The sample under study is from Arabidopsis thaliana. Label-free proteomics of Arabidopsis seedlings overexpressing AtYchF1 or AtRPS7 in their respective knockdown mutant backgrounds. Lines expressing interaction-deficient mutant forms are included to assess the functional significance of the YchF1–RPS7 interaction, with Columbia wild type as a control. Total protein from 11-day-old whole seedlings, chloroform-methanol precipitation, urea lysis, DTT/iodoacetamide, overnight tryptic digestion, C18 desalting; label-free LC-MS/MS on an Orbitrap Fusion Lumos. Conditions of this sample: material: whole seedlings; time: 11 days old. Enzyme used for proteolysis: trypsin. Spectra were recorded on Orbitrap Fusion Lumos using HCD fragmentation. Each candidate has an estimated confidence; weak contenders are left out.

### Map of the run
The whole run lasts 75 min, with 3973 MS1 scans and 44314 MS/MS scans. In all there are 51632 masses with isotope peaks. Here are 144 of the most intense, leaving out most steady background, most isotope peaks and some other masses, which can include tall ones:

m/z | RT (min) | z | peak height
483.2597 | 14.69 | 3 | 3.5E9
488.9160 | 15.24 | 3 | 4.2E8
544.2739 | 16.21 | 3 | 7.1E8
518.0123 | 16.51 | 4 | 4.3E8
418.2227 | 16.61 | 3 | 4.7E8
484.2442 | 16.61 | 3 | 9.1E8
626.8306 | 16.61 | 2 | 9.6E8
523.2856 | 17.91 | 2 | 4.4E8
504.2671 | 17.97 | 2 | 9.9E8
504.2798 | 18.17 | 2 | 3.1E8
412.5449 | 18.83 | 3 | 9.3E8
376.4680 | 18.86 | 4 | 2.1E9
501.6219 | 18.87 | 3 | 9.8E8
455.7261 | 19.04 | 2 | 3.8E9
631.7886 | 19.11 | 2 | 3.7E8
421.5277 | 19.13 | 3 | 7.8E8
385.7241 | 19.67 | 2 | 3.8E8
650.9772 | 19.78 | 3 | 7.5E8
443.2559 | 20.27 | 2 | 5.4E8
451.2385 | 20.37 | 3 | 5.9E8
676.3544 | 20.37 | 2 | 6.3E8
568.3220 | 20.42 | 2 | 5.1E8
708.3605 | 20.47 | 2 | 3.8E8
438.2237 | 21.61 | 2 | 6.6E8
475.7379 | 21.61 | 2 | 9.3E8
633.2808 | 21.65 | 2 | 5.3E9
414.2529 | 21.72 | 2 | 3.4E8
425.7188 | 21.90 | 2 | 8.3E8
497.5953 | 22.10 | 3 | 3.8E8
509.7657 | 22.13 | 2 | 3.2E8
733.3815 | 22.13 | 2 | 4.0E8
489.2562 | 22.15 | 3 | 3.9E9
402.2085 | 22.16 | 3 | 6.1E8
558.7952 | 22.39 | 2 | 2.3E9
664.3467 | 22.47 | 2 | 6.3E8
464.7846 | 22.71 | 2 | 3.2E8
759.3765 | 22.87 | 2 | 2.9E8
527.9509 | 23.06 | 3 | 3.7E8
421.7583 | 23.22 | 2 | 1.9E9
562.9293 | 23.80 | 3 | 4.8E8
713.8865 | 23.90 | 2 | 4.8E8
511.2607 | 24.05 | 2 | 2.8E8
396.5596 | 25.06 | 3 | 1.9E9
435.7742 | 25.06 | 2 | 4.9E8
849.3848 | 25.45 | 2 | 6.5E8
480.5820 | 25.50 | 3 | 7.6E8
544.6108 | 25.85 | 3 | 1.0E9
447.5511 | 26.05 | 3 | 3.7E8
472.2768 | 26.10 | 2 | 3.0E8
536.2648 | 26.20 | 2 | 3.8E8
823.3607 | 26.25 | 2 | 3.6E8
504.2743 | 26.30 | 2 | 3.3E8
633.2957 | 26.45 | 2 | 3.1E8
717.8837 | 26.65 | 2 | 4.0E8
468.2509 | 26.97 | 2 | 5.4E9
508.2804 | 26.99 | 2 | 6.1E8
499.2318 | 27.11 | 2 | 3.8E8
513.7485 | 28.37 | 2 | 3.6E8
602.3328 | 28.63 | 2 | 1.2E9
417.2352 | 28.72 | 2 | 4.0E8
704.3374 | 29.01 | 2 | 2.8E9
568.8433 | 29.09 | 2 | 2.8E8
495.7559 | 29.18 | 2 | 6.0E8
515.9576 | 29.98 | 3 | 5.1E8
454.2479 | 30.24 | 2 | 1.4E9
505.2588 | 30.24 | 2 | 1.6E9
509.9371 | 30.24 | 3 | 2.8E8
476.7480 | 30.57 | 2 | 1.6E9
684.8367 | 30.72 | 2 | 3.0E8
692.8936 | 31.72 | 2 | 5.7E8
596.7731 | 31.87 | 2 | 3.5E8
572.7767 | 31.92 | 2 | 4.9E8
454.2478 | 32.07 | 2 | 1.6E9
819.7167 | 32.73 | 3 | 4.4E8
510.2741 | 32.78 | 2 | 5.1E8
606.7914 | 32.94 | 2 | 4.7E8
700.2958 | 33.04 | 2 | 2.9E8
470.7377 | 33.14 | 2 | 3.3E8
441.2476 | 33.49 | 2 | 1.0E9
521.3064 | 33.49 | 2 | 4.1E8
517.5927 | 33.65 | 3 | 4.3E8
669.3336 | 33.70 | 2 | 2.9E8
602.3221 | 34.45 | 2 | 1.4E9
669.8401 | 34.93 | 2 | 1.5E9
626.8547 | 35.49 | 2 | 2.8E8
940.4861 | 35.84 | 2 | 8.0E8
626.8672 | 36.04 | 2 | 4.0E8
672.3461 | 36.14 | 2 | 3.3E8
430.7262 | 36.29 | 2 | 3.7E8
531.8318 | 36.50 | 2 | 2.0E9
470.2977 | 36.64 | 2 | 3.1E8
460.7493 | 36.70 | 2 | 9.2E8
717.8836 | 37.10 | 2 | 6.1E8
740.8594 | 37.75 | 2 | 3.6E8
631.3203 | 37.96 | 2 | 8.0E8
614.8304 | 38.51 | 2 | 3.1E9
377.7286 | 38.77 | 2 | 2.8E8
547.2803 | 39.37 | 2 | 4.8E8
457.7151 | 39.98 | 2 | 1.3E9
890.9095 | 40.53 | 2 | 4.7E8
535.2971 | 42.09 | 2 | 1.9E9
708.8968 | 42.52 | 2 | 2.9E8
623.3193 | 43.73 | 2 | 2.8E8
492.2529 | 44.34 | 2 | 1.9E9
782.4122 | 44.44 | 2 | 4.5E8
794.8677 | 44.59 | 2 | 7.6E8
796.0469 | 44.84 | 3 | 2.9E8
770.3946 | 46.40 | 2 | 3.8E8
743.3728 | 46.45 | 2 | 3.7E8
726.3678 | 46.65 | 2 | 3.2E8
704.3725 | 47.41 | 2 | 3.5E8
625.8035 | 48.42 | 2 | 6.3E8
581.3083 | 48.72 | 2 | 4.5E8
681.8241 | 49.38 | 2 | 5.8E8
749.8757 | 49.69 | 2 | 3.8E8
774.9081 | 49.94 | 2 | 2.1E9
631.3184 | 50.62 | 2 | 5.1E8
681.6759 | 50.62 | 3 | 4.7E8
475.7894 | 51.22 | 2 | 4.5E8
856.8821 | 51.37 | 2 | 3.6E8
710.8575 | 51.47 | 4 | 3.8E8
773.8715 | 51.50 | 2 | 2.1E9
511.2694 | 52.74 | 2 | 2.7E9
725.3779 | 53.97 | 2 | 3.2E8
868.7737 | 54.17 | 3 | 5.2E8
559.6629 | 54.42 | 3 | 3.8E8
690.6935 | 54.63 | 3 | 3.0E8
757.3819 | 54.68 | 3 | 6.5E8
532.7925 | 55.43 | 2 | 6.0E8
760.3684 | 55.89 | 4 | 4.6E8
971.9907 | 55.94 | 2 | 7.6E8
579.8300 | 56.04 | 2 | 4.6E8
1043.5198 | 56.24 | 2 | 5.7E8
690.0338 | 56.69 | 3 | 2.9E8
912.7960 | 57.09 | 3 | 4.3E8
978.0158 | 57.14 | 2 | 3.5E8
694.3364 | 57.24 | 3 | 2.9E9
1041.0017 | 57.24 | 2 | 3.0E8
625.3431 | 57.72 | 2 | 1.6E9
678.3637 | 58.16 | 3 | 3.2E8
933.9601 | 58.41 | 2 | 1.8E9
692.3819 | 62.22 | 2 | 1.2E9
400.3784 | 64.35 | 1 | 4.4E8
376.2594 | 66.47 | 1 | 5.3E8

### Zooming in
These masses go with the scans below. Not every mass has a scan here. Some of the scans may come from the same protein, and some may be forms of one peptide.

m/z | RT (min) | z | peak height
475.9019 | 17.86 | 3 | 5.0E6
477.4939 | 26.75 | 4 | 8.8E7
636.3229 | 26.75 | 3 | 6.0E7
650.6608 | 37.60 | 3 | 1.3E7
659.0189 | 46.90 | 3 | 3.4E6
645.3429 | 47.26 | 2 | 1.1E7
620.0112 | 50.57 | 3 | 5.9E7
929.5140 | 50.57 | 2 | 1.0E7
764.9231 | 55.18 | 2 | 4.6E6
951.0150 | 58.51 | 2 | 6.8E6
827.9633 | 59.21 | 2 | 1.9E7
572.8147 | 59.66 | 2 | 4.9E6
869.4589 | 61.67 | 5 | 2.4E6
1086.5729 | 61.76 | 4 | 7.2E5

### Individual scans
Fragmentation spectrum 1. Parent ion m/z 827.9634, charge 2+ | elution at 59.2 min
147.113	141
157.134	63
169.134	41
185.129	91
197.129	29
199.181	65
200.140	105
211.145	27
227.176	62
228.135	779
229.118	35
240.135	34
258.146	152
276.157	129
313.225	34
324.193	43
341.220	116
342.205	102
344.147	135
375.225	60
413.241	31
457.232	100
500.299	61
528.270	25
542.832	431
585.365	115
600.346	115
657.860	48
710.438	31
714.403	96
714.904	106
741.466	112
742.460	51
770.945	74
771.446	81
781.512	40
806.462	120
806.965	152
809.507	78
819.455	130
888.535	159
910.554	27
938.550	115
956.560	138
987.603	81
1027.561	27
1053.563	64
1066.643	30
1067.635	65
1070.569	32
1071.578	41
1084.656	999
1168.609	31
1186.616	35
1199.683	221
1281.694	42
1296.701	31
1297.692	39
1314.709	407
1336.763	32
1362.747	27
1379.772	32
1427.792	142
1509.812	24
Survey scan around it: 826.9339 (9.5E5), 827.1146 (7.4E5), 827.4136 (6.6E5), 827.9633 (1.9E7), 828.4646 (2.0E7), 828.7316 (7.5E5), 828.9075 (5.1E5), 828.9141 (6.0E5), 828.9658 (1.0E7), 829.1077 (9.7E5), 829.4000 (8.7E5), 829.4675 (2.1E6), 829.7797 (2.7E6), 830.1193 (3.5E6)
Match: [+43.0058]-ALLDDPVFRPLVEK
Est. probability: 85%
Also possible: anything else (15%)
Source protein: L-ascorbate peroxidase 1, cytosolic (APX1, Q05431)
Fragment annotation: 147.113 is y1; 169.134 is internal PV-CO; 197.129 is internal PV; 199.181 is internal LL-CO; 200.140 is a2; 211.145 is internal PL; 227.176 is internal LL; 228.135 is b2; 229.118 is internal LD; 258.146 is y2-H2O; 276.157 is y2; 313.225 is a3; 341.220 is b3; 342.205 is internal LLD; 344.147 is internal LDD; 375.225 is y3; 457.232 is internal LLDD; 500.299 is internal PVFR; 542.832 is y9(2+); 585.365 is y5; 600.346 is y10(2+); 657.860 is y11(2+); 710.438 is internal PVFRPL; 714.403 is y12(2+); 714.904 is y12(2+) iso1; 741.466 is y6; 770.945 is y13(2+); 771.446 is y13(2+) iso1; 819.455 is p-NH3(2+); 888.535 is y7; 987.603 is y8; 1066.643 is y9-H2O; 1067.635 is y9-NH3; 1070.569 is b9; 1071.578 is b9 iso1; 1084.656 is y9; 1199.683 is y10; 1296.701 is y11-H2O; 1297.692 is y11-NH3; 1314.709 is y11; 1362.747 is b12-NH3; 1379.772 is b12; 1427.792 is y12

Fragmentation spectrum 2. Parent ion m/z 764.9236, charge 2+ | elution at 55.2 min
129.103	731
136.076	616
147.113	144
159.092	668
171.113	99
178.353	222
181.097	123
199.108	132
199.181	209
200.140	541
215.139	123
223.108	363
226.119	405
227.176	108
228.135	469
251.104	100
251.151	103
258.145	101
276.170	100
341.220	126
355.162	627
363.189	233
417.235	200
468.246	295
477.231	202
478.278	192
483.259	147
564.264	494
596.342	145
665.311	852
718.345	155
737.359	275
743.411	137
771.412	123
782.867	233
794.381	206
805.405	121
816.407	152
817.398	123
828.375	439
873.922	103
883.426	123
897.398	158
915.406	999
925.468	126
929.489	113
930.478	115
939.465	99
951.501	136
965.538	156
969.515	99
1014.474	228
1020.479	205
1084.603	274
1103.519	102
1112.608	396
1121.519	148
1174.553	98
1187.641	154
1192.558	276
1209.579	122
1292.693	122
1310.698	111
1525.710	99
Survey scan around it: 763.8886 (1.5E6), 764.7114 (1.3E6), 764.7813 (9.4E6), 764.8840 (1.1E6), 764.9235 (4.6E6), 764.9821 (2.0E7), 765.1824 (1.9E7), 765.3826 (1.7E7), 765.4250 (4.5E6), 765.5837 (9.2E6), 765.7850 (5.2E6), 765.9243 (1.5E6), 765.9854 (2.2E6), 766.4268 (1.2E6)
Match: LLDPIREQFPTIS
Est. probability: 70%
Also possible: anything else (30%)
Source protein: L-ascorbate peroxidase 1, cytosolic (APX1, Q05431), if the peptide is right
Fragment annotation: 199.181 is a2; 227.176 is b2; 417.235 is y4; 965.538 is b8; 1112.608 is b9; 1187.641 is y10; 1292.693 is b11-H2O; 1310.698 is b11

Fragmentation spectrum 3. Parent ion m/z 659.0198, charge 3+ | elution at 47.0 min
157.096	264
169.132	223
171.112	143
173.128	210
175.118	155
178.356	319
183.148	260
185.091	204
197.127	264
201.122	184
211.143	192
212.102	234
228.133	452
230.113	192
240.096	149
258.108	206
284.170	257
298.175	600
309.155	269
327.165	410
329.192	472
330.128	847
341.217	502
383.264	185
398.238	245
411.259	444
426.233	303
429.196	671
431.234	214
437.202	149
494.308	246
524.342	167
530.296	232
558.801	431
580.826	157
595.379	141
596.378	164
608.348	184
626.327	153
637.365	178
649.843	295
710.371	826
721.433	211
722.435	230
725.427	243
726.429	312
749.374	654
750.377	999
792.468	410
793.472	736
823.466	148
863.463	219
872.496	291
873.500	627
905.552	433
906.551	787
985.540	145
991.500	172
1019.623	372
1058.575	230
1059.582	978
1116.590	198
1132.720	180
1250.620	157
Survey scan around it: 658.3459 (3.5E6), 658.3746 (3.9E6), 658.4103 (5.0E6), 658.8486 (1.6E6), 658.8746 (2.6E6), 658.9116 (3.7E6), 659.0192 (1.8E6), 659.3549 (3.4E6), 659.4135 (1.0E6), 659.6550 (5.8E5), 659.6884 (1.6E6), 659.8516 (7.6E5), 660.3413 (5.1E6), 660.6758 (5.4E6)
Match: AGVVAVEVTGGPDIPFHPGR
Est. probability: 90%
Source protein: L-ascorbate peroxidase 1, cytosolic (APX1, Q05431)
Fragment annotation: 175.118 is y1; 228.133 is b3; 329.192 is y3; 398.238 is b5; 710.371 is y6; 1250.620 is y12

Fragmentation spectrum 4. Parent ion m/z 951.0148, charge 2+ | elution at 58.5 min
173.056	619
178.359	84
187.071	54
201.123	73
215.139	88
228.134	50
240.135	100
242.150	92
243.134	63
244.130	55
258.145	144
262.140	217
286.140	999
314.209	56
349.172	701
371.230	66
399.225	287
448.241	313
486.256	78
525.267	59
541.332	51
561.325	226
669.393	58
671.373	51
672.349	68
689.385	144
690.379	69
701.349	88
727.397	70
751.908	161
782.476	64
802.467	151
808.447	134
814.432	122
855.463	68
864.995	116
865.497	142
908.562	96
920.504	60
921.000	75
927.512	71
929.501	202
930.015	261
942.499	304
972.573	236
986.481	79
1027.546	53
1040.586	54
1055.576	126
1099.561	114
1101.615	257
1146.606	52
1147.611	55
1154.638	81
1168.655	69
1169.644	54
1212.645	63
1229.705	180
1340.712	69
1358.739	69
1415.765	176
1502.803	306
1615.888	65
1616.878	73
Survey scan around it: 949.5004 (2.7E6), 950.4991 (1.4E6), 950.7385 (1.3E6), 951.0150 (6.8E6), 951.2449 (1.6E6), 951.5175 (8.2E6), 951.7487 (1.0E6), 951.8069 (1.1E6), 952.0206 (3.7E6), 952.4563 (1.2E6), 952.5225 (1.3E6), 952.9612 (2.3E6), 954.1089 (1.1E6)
Match: [+43.0058]-ELLSGEKEGLLQLVSDK
Est. probability: 90%
Source protein: L-ascorbate peroxidase 1, cytosolic (APX1, Q05431)
Fragment annotation: 173.056 is b1; 187.071 is internal GE; 201.123 is internal LS; 242.150 is internal LQ; 244.130 is y2-H2O; 258.145 is a2; 262.140 is y2; 286.140 is b2; 314.209 is internal LLS; 349.172 is y3; 371.230 is a3; 399.225 is b3; 448.241 is y4; 486.256 is b4; 525.267 is b5-H2O; 561.325 is y5; 671.373 is y6-H2O; 672.349 is y6-NH3; 689.385 is y6; 727.397 is b13(2+); 751.908 is y14(2+); 802.467 is y7; 808.447 is y15(2+); 864.995 is y16(2+); 865.497 is y16(2+) iso1; 942.499 is p-NH3(2+); 972.573 is y9; 986.481 is b9; 1099.561 is b10; 1101.615 is y10; 1212.645 is b11; 1229.705 is y11; 1340.712 is b12; 1358.739 is y12; 1415.765 is y13; 1502.803 is y14; 1615.888 is y15; 1616.878 is y15 iso1

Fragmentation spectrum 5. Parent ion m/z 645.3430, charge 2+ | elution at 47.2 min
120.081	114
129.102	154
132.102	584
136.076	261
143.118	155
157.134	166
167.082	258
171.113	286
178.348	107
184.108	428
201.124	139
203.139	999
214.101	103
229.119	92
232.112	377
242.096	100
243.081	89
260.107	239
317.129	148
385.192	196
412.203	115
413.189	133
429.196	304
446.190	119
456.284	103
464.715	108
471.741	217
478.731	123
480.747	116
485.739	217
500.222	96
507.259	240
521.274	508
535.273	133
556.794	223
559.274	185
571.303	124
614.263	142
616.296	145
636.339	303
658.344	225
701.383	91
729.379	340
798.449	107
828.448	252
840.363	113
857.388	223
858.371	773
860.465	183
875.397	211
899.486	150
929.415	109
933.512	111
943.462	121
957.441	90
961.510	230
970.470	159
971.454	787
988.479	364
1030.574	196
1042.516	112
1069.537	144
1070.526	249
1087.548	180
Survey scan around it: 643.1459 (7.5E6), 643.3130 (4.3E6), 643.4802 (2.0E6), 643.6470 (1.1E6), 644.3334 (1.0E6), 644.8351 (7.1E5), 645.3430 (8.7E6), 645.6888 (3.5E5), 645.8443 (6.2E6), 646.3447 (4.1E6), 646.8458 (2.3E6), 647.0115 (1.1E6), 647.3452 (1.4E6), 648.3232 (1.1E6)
Match: QMGLSDKDIVAL
Est. probability: 99%
Source protein: L-ascorbate peroxidase 1, cytosolic (APX1, Q05431)
Fragment annotation: 132.102 is y1; 143.118 is internal GL-CO; 171.113 is internal GL; 201.124 is internal LS; 203.139 is y2; 229.119 is internal DI; 232.112 is a2; 242.096 is b2-H2O; 243.081 is b2-NH3; 260.107 is b2; 317.129 is b3; 412.203 is b4-H2O; 413.189 is b4-NH3; 429.196 is b8-H2O(2+); 446.190 is internal SDKD; 456.284 is internal KDIV; 485.739 is b9-H2O(2+); 500.222 is b5-NH3; 535.273 is b10-H2O(2+); 614.263 is b6-H2O; 636.339 is p-H2O(2+); 857.388 is b8-H2O; 858.371 is b8-NH3; 875.397 is b8; 970.470 is b9-H2O; 971.454 is b9-NH3; 988.479 is b9; 1030.574 is y10; 1069.537 is b10-H2O; 1070.526 is b10-NH3; 1087.548 is b10

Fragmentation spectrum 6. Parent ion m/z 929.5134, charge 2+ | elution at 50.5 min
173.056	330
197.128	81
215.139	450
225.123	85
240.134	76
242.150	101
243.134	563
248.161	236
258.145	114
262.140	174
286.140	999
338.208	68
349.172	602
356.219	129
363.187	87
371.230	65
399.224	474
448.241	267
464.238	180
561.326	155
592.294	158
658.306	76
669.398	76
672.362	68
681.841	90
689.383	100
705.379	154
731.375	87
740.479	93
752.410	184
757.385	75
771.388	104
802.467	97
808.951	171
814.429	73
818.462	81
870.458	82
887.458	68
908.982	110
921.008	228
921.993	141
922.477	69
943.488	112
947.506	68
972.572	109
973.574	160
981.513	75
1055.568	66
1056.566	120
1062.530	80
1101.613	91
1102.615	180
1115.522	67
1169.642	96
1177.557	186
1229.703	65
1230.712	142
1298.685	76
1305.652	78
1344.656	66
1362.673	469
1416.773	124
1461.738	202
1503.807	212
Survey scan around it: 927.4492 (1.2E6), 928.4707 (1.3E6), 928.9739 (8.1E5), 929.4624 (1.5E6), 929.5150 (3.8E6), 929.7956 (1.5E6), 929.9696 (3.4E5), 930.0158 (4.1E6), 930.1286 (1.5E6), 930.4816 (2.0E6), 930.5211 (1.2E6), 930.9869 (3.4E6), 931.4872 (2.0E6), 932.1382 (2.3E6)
Relative to scan 4, this peptide measures about 43.00 Da lighter. The peaks in common include that scan's y3, y4, y5, y6, y7, y9, y10 and y11. Moved by the same mass: that scan's b2 to 243.134, b3 to 356.219, b10 to 1056.566, b11 to 1169.642.
Match: ELLSGEKEGLLQLVSDK
Est. probability: 99%
Source protein: L-ascorbate peroxidase 1, cytosolic (APX1, Q05431)
Fragment annotation: 215.139 is a2; 225.123 is b2-H2O; 240.134 is internal LSG-H2O; 243.134 is b2; 258.145 is internal LSG; 262.140 is y2; 338.208 is b3-H2O; 349.172 is y3; 356.219 is b3; 371.230 is internal LLSG; 448.241 is y4; 561.326 is y5; 672.362 is y6-NH3; 689.383 is y6; 802.467 is y7; 921.008 is p-NH3(2+); 972.572 is y9; 1056.566 is b10; 1101.613 is y10; 1169.642 is b11; 1229.703 is y11

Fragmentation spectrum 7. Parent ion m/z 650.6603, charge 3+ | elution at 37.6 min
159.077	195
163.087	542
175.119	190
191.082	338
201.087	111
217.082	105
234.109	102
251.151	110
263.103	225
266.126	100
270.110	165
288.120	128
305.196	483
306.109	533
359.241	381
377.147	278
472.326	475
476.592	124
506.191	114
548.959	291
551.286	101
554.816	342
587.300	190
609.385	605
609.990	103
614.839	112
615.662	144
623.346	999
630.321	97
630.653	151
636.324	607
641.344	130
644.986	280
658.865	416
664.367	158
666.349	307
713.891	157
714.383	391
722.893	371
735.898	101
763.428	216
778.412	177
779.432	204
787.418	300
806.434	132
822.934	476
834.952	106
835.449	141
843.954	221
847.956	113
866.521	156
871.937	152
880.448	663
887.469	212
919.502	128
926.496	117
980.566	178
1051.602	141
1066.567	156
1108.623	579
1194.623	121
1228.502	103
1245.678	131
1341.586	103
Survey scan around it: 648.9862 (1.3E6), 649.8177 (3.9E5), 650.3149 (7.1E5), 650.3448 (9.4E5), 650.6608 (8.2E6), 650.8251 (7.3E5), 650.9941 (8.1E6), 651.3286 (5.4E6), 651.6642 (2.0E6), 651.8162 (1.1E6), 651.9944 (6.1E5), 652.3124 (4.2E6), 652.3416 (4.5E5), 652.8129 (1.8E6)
Match: [+43.0058]-FDAEQAHGANSGIHIALR
Est. probability: 80%
Also possible: anything else (20%)
Source protein: L-ascorbate peroxidase 1, cytosolic (APX1, Q05431), if the peptide is right
Fragment annotation: 163.087 is a1; 175.119 is y1; 191.082 is b1; 201.087 is internal AE; 251.151 is internal IH; 266.126 is internal AHG; 305.196 is y5(2+); 306.109 is b2; 359.241 is y3; 377.147 is b3; 472.326 is y4; 506.191 is b4; 548.959 is y16(3+); 554.816 is y11(2+); 587.300 is y17(3+); 609.385 is y5; 614.839 is y12-NH3(2+); 623.346 is y12(2+); 644.986 is p-NH3(3+); 658.865 is y13(2+); 713.891 is y14-H2O(2+); 714.383 is y14-NH3(2+); 722.893 is y14(2+); 778.412 is y15-H2O(2+); 787.418 is y15(2+); 822.934 is y16(2+); 866.521 is y8; 871.937 is y17-NH3(2+); 880.448 is y17(2+); 980.566 is y9; 1051.602 is y10; 1108.623 is y11; 1228.502 is b12; 1245.678 is y12; 1341.586 is b13

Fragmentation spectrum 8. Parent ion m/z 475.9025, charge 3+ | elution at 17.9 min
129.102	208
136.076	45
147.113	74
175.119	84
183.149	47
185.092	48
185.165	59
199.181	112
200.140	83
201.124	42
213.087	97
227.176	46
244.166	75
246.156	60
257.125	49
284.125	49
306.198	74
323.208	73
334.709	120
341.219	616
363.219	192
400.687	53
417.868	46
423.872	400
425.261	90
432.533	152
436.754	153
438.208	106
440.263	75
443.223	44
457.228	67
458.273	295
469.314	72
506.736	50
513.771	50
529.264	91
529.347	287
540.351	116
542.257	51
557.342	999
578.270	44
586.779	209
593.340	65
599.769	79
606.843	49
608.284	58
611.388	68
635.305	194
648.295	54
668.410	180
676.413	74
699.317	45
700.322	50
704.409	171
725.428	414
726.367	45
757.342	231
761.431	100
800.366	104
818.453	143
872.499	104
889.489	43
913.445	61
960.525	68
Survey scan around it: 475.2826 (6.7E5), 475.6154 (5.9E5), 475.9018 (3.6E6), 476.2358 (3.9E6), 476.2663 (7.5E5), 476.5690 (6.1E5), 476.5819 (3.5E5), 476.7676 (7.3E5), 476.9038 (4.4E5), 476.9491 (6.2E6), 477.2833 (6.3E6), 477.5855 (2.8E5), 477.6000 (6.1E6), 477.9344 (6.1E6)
Match: not identified

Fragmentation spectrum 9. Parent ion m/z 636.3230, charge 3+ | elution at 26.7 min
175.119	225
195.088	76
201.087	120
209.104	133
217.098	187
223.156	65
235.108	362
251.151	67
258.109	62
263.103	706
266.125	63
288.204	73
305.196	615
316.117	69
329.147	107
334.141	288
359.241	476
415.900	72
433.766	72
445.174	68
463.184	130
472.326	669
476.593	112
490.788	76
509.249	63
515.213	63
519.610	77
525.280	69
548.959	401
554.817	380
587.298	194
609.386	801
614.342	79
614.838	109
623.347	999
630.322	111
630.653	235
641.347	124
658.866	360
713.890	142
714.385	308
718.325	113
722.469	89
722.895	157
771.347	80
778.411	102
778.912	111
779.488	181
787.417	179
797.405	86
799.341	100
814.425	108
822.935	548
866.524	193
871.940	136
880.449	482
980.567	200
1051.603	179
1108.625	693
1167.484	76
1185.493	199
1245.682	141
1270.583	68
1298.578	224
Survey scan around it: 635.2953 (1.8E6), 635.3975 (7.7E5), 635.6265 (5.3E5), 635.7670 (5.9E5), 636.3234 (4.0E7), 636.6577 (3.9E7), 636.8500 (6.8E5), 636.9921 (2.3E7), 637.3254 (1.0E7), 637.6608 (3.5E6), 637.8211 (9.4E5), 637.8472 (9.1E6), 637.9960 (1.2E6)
Match: FDAEQAHGANSGIHIALR
Est. probability: 99%
Source protein: L-ascorbate peroxidase 1, cytosolic (APX1, Q05431)
Fragment annotation: 175.119 is y1; 195.088 is internal HG; 201.087 is internal AE; 209.104 is internal AH; 223.156 is internal IH-CO; 235.108 is a2; 251.151 is internal IH; 258.109 is internal EQ; 263.103 is b2; 266.125 is internal AHG; 288.204 is y2; 305.196 is y5(2+); 316.117 is internal DAE; 329.147 is internal AEQ; 334.141 is b3; 359.241 is y3; 433.766 is y8(2+); 445.174 is b4-H2O; 463.184 is b4; 472.326 is y4; 490.788 is y9(2+); 525.280 is y15(3+); 548.959 is y16(3+); 554.817 is y11(2+); 587.298 is y17(3+); 609.386 is y5; 614.342 is y12-H2O(2+); 614.838 is y12-NH3(2+); 623.347 is y12(2+); 630.322 is p-H2O(3+); 630.653 is p-NH3(3+); 658.866 is y13(2+); 713.890 is y14-H2O(2+); 714.385 is y14-NH3(2+); 718.325 is b14(2+); 722.469 is y6; 722.895 is y14(2+); 771.347 is a7; 778.411 is y15-H2O(2+); 778.912 is y15-H2O(2+) iso1; 779.488 is y7; 787.417 is y15(2+); 799.341 is b7; 814.425 is y16-NH3(2+); 822.935 is y16(2+); 866.524 is y8; 871.940 is y17-NH3(2+); 880.449 is y17(2+); 980.567 is y9; 1051.603 is y10; 1108.625 is y11; 1167.484 is b12-H2O; 1185.493 is b12; 1245.682 is y12; 1270.583 is a13; 1298.578 is b13

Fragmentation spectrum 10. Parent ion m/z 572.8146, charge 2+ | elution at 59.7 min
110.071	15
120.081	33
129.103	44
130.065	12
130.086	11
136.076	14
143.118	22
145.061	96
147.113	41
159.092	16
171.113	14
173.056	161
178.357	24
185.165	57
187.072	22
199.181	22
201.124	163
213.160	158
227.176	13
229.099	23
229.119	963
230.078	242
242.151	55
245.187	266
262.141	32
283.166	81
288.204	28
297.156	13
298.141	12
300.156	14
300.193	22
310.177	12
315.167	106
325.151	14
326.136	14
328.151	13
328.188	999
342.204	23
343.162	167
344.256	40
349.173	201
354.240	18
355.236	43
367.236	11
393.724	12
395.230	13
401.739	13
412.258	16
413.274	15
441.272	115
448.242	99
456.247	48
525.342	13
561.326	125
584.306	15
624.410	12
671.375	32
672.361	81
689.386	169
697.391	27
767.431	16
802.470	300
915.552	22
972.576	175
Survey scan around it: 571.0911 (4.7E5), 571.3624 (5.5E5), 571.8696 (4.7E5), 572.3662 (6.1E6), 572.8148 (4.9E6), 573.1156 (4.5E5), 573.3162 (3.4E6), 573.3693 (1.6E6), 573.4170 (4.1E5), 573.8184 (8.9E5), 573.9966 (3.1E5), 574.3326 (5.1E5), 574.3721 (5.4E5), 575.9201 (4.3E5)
Relative to scan 4, the neutral mass is about 756.40 Da lighter. The peaks in common include scan 4's b1, y2, y3, y4, y5, y6, y7 and y9. Shifted by that mass: scan 4's b9 to 230.078 (b2 here), b10 to 343.162 (b3 here), b11 to 456.247 (b4 here), b12 to 584.306 (b5 here).
Match: [+43.0058]-EGLLQLVSDK
Est. probability: 90%
Source protein: L-ascorbate peroxidase 1, cytosolic (APX1, Q05431)
Fragment annotation: 129.103 is y1-H2O; 130.086 is y1-NH3; 145.061 is a1; 147.113 is y1; 173.056 is b1; 230.078 is b2; 262.141 is y2; 300.193 is internal LVS; 315.167 is a3; 325.151 is b3-H2O; 343.162 is b3; 349.173 is y3; 355.236 is internal LLQ; 401.739 is y7(2+); 412.258 is internal GLLQ; 448.242 is y4; 456.247 is b4; 561.326 is y5; 584.306 is b5; 671.375 is y6-H2O; 672.361 is y6-NH3; 689.386 is y6; 697.391 is b6; 802.470 is y7; 915.552 is y8; 972.576 is y9

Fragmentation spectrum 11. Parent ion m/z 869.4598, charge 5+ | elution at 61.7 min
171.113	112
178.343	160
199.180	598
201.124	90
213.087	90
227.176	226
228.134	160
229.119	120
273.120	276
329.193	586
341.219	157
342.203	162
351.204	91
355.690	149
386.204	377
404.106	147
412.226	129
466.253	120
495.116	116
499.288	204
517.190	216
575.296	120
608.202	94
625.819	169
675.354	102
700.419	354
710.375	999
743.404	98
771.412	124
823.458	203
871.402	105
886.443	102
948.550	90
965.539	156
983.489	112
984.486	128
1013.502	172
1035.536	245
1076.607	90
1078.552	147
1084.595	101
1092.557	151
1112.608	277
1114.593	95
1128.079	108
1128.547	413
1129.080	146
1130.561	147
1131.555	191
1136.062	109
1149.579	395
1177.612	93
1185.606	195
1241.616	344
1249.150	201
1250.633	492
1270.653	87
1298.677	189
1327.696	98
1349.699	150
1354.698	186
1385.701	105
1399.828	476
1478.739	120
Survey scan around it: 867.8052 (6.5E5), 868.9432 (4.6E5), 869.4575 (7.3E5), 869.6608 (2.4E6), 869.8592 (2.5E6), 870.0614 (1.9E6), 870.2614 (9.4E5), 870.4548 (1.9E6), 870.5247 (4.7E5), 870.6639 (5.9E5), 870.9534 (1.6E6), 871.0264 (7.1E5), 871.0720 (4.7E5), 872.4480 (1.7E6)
Relative to scan 3, this peptide measures about 2368.23 Da heavier. The peaks in common include scan 3's y3, y6 and y12.
Match: LLDPIREQFPTISFADFHQLAGVVAVEVTGGPDIPFHPGR
Est. probability: 90%
Source protein: L-ascorbate peroxidase 1, cytosolic (APX1, Q05431)
Fragment annotation: 171.113 is internal VA; 199.180 is a2; 201.124 is internal IS; 213.087 is internal DP; 227.176 is b2; 228.134 is internal AGV; 229.119 is internal LD; 329.193 is y3; 341.219 is internal LAGV; 342.203 is b3; 355.690 is y6(2+); 466.253 is y4; 575.296 is y11(2+); 625.819 is y12(2+); 675.354 is y13(2+); 710.375 is y6; 771.412 is internal PIREQF; 823.458 is y7; 965.539 is b8; 1035.536 is y9; 1092.557 is y10; 1112.608 is b9; 1149.579 is y11; 1249.150 is b22(2+); 1250.633 is y12; 1298.677 is b23(2+); 1349.699 is y13; 1478.739 is y14

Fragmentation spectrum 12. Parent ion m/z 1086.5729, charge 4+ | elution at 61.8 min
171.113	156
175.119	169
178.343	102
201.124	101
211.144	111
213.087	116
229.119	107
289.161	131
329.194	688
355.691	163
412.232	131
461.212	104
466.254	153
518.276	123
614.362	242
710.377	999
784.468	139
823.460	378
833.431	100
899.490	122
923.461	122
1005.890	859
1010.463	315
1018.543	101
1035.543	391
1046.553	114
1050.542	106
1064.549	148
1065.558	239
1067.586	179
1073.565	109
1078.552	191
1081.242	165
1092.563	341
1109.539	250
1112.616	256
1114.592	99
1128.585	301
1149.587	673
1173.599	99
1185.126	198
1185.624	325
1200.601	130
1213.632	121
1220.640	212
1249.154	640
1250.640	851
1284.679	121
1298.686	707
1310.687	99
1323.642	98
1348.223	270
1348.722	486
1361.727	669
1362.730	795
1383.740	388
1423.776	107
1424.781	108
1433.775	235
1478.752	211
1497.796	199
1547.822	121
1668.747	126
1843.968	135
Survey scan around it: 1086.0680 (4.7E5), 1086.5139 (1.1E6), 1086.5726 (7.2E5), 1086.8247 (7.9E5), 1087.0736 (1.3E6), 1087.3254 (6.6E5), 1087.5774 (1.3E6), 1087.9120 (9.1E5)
The same neutral mass as scan 11, in a different charge state and at about the same time. Recurring here: scan 11's y6, y6(2+), y7, y9, y10, y11, y12 and y14.
Match: LLDPIREQFPTISFADFHQLAGVVAVEVTGGPDIPFHPGR
Est. probability: 99%
Source protein: L-ascorbate peroxidase 1, cytosolic (APX1, Q05431)
Fragment annotation: 171.113 is internal VA; 175.119 is y1; 201.124 is internal IS; 211.144 is internal PI; 213.087 is internal DP; 229.119 is internal LD; 329.194 is y3; 355.691 is y6(2+); 412.232 is y7(2+); 466.254 is y4; 518.276 is y9(2+); 710.377 is y6; 823.460 is y7; 1035.543 is y9; 1064.549 is b18(2+); 1092.563 is y10; 1112.616 is b9; 1128.585 is b19(2+); 1149.587 is y11; 1185.126 is b20(2+); 1185.624 is b20(2+) iso1; 1220.640 is b21(2+); 1249.154 is b22(2+); 1250.640 is y12; 1298.686 is b23(2+); 1348.223 is b24(2+); 1348.722 is b24(2+) iso1; 1383.740 is b25(2+); 1478.752 is y14; 1497.796 is b27(2+); 1843.968 is b16

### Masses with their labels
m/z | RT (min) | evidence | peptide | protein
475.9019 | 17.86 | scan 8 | unknown | -
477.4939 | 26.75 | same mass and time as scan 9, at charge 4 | FDAEQAHGANSGIHIALR | APX1
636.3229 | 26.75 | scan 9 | FDAEQAHGANSGIHIALR | APX1
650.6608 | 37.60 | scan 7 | [+43.0058]-FDAEQAHGANSGIHIALR (uncertain) | APX1, if the peptide is right
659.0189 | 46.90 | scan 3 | AGVVAVEVTGGPDIPFHPGR | APX1
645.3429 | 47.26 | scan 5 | QMGLSDKDIVAL | APX1
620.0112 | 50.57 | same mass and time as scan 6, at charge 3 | ELLSGEKEGLLQLVSDK | APX1
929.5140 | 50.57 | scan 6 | ELLSGEKEGLLQLVSDK | APX1
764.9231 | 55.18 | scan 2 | LLDPIREQFPTIS (uncertain) | APX1, if the peptide is right
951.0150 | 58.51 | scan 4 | [+43.0058]-ELLSGEKEGLLQLVSDK | APX1
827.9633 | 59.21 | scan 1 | [+43.0058]-ALLDDPVFRPLVEK | APX1
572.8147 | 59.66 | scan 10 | [+43.0058]-EGLLQLVSDK | APX1
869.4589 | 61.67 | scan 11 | LLDPIREQFPTISFADFHQLAGVVAVEVTGGPDIPFHPGR | APX1
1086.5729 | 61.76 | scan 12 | LLDPIREQFPTISFADFHQLAGVVAVEVTGGPDIPFHPGR | APX1

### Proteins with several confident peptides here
- Scans 1, 3, 4, 5, 6, 9, 10, 11 and 12: 7 peptides of L-ascorbate peroxidase 1, cytosolic (APX1, Q05431). These scans cover residues 62-119, 148-159 and 193-223 of its 250 residues. Scans 2 and 7 may belong here too.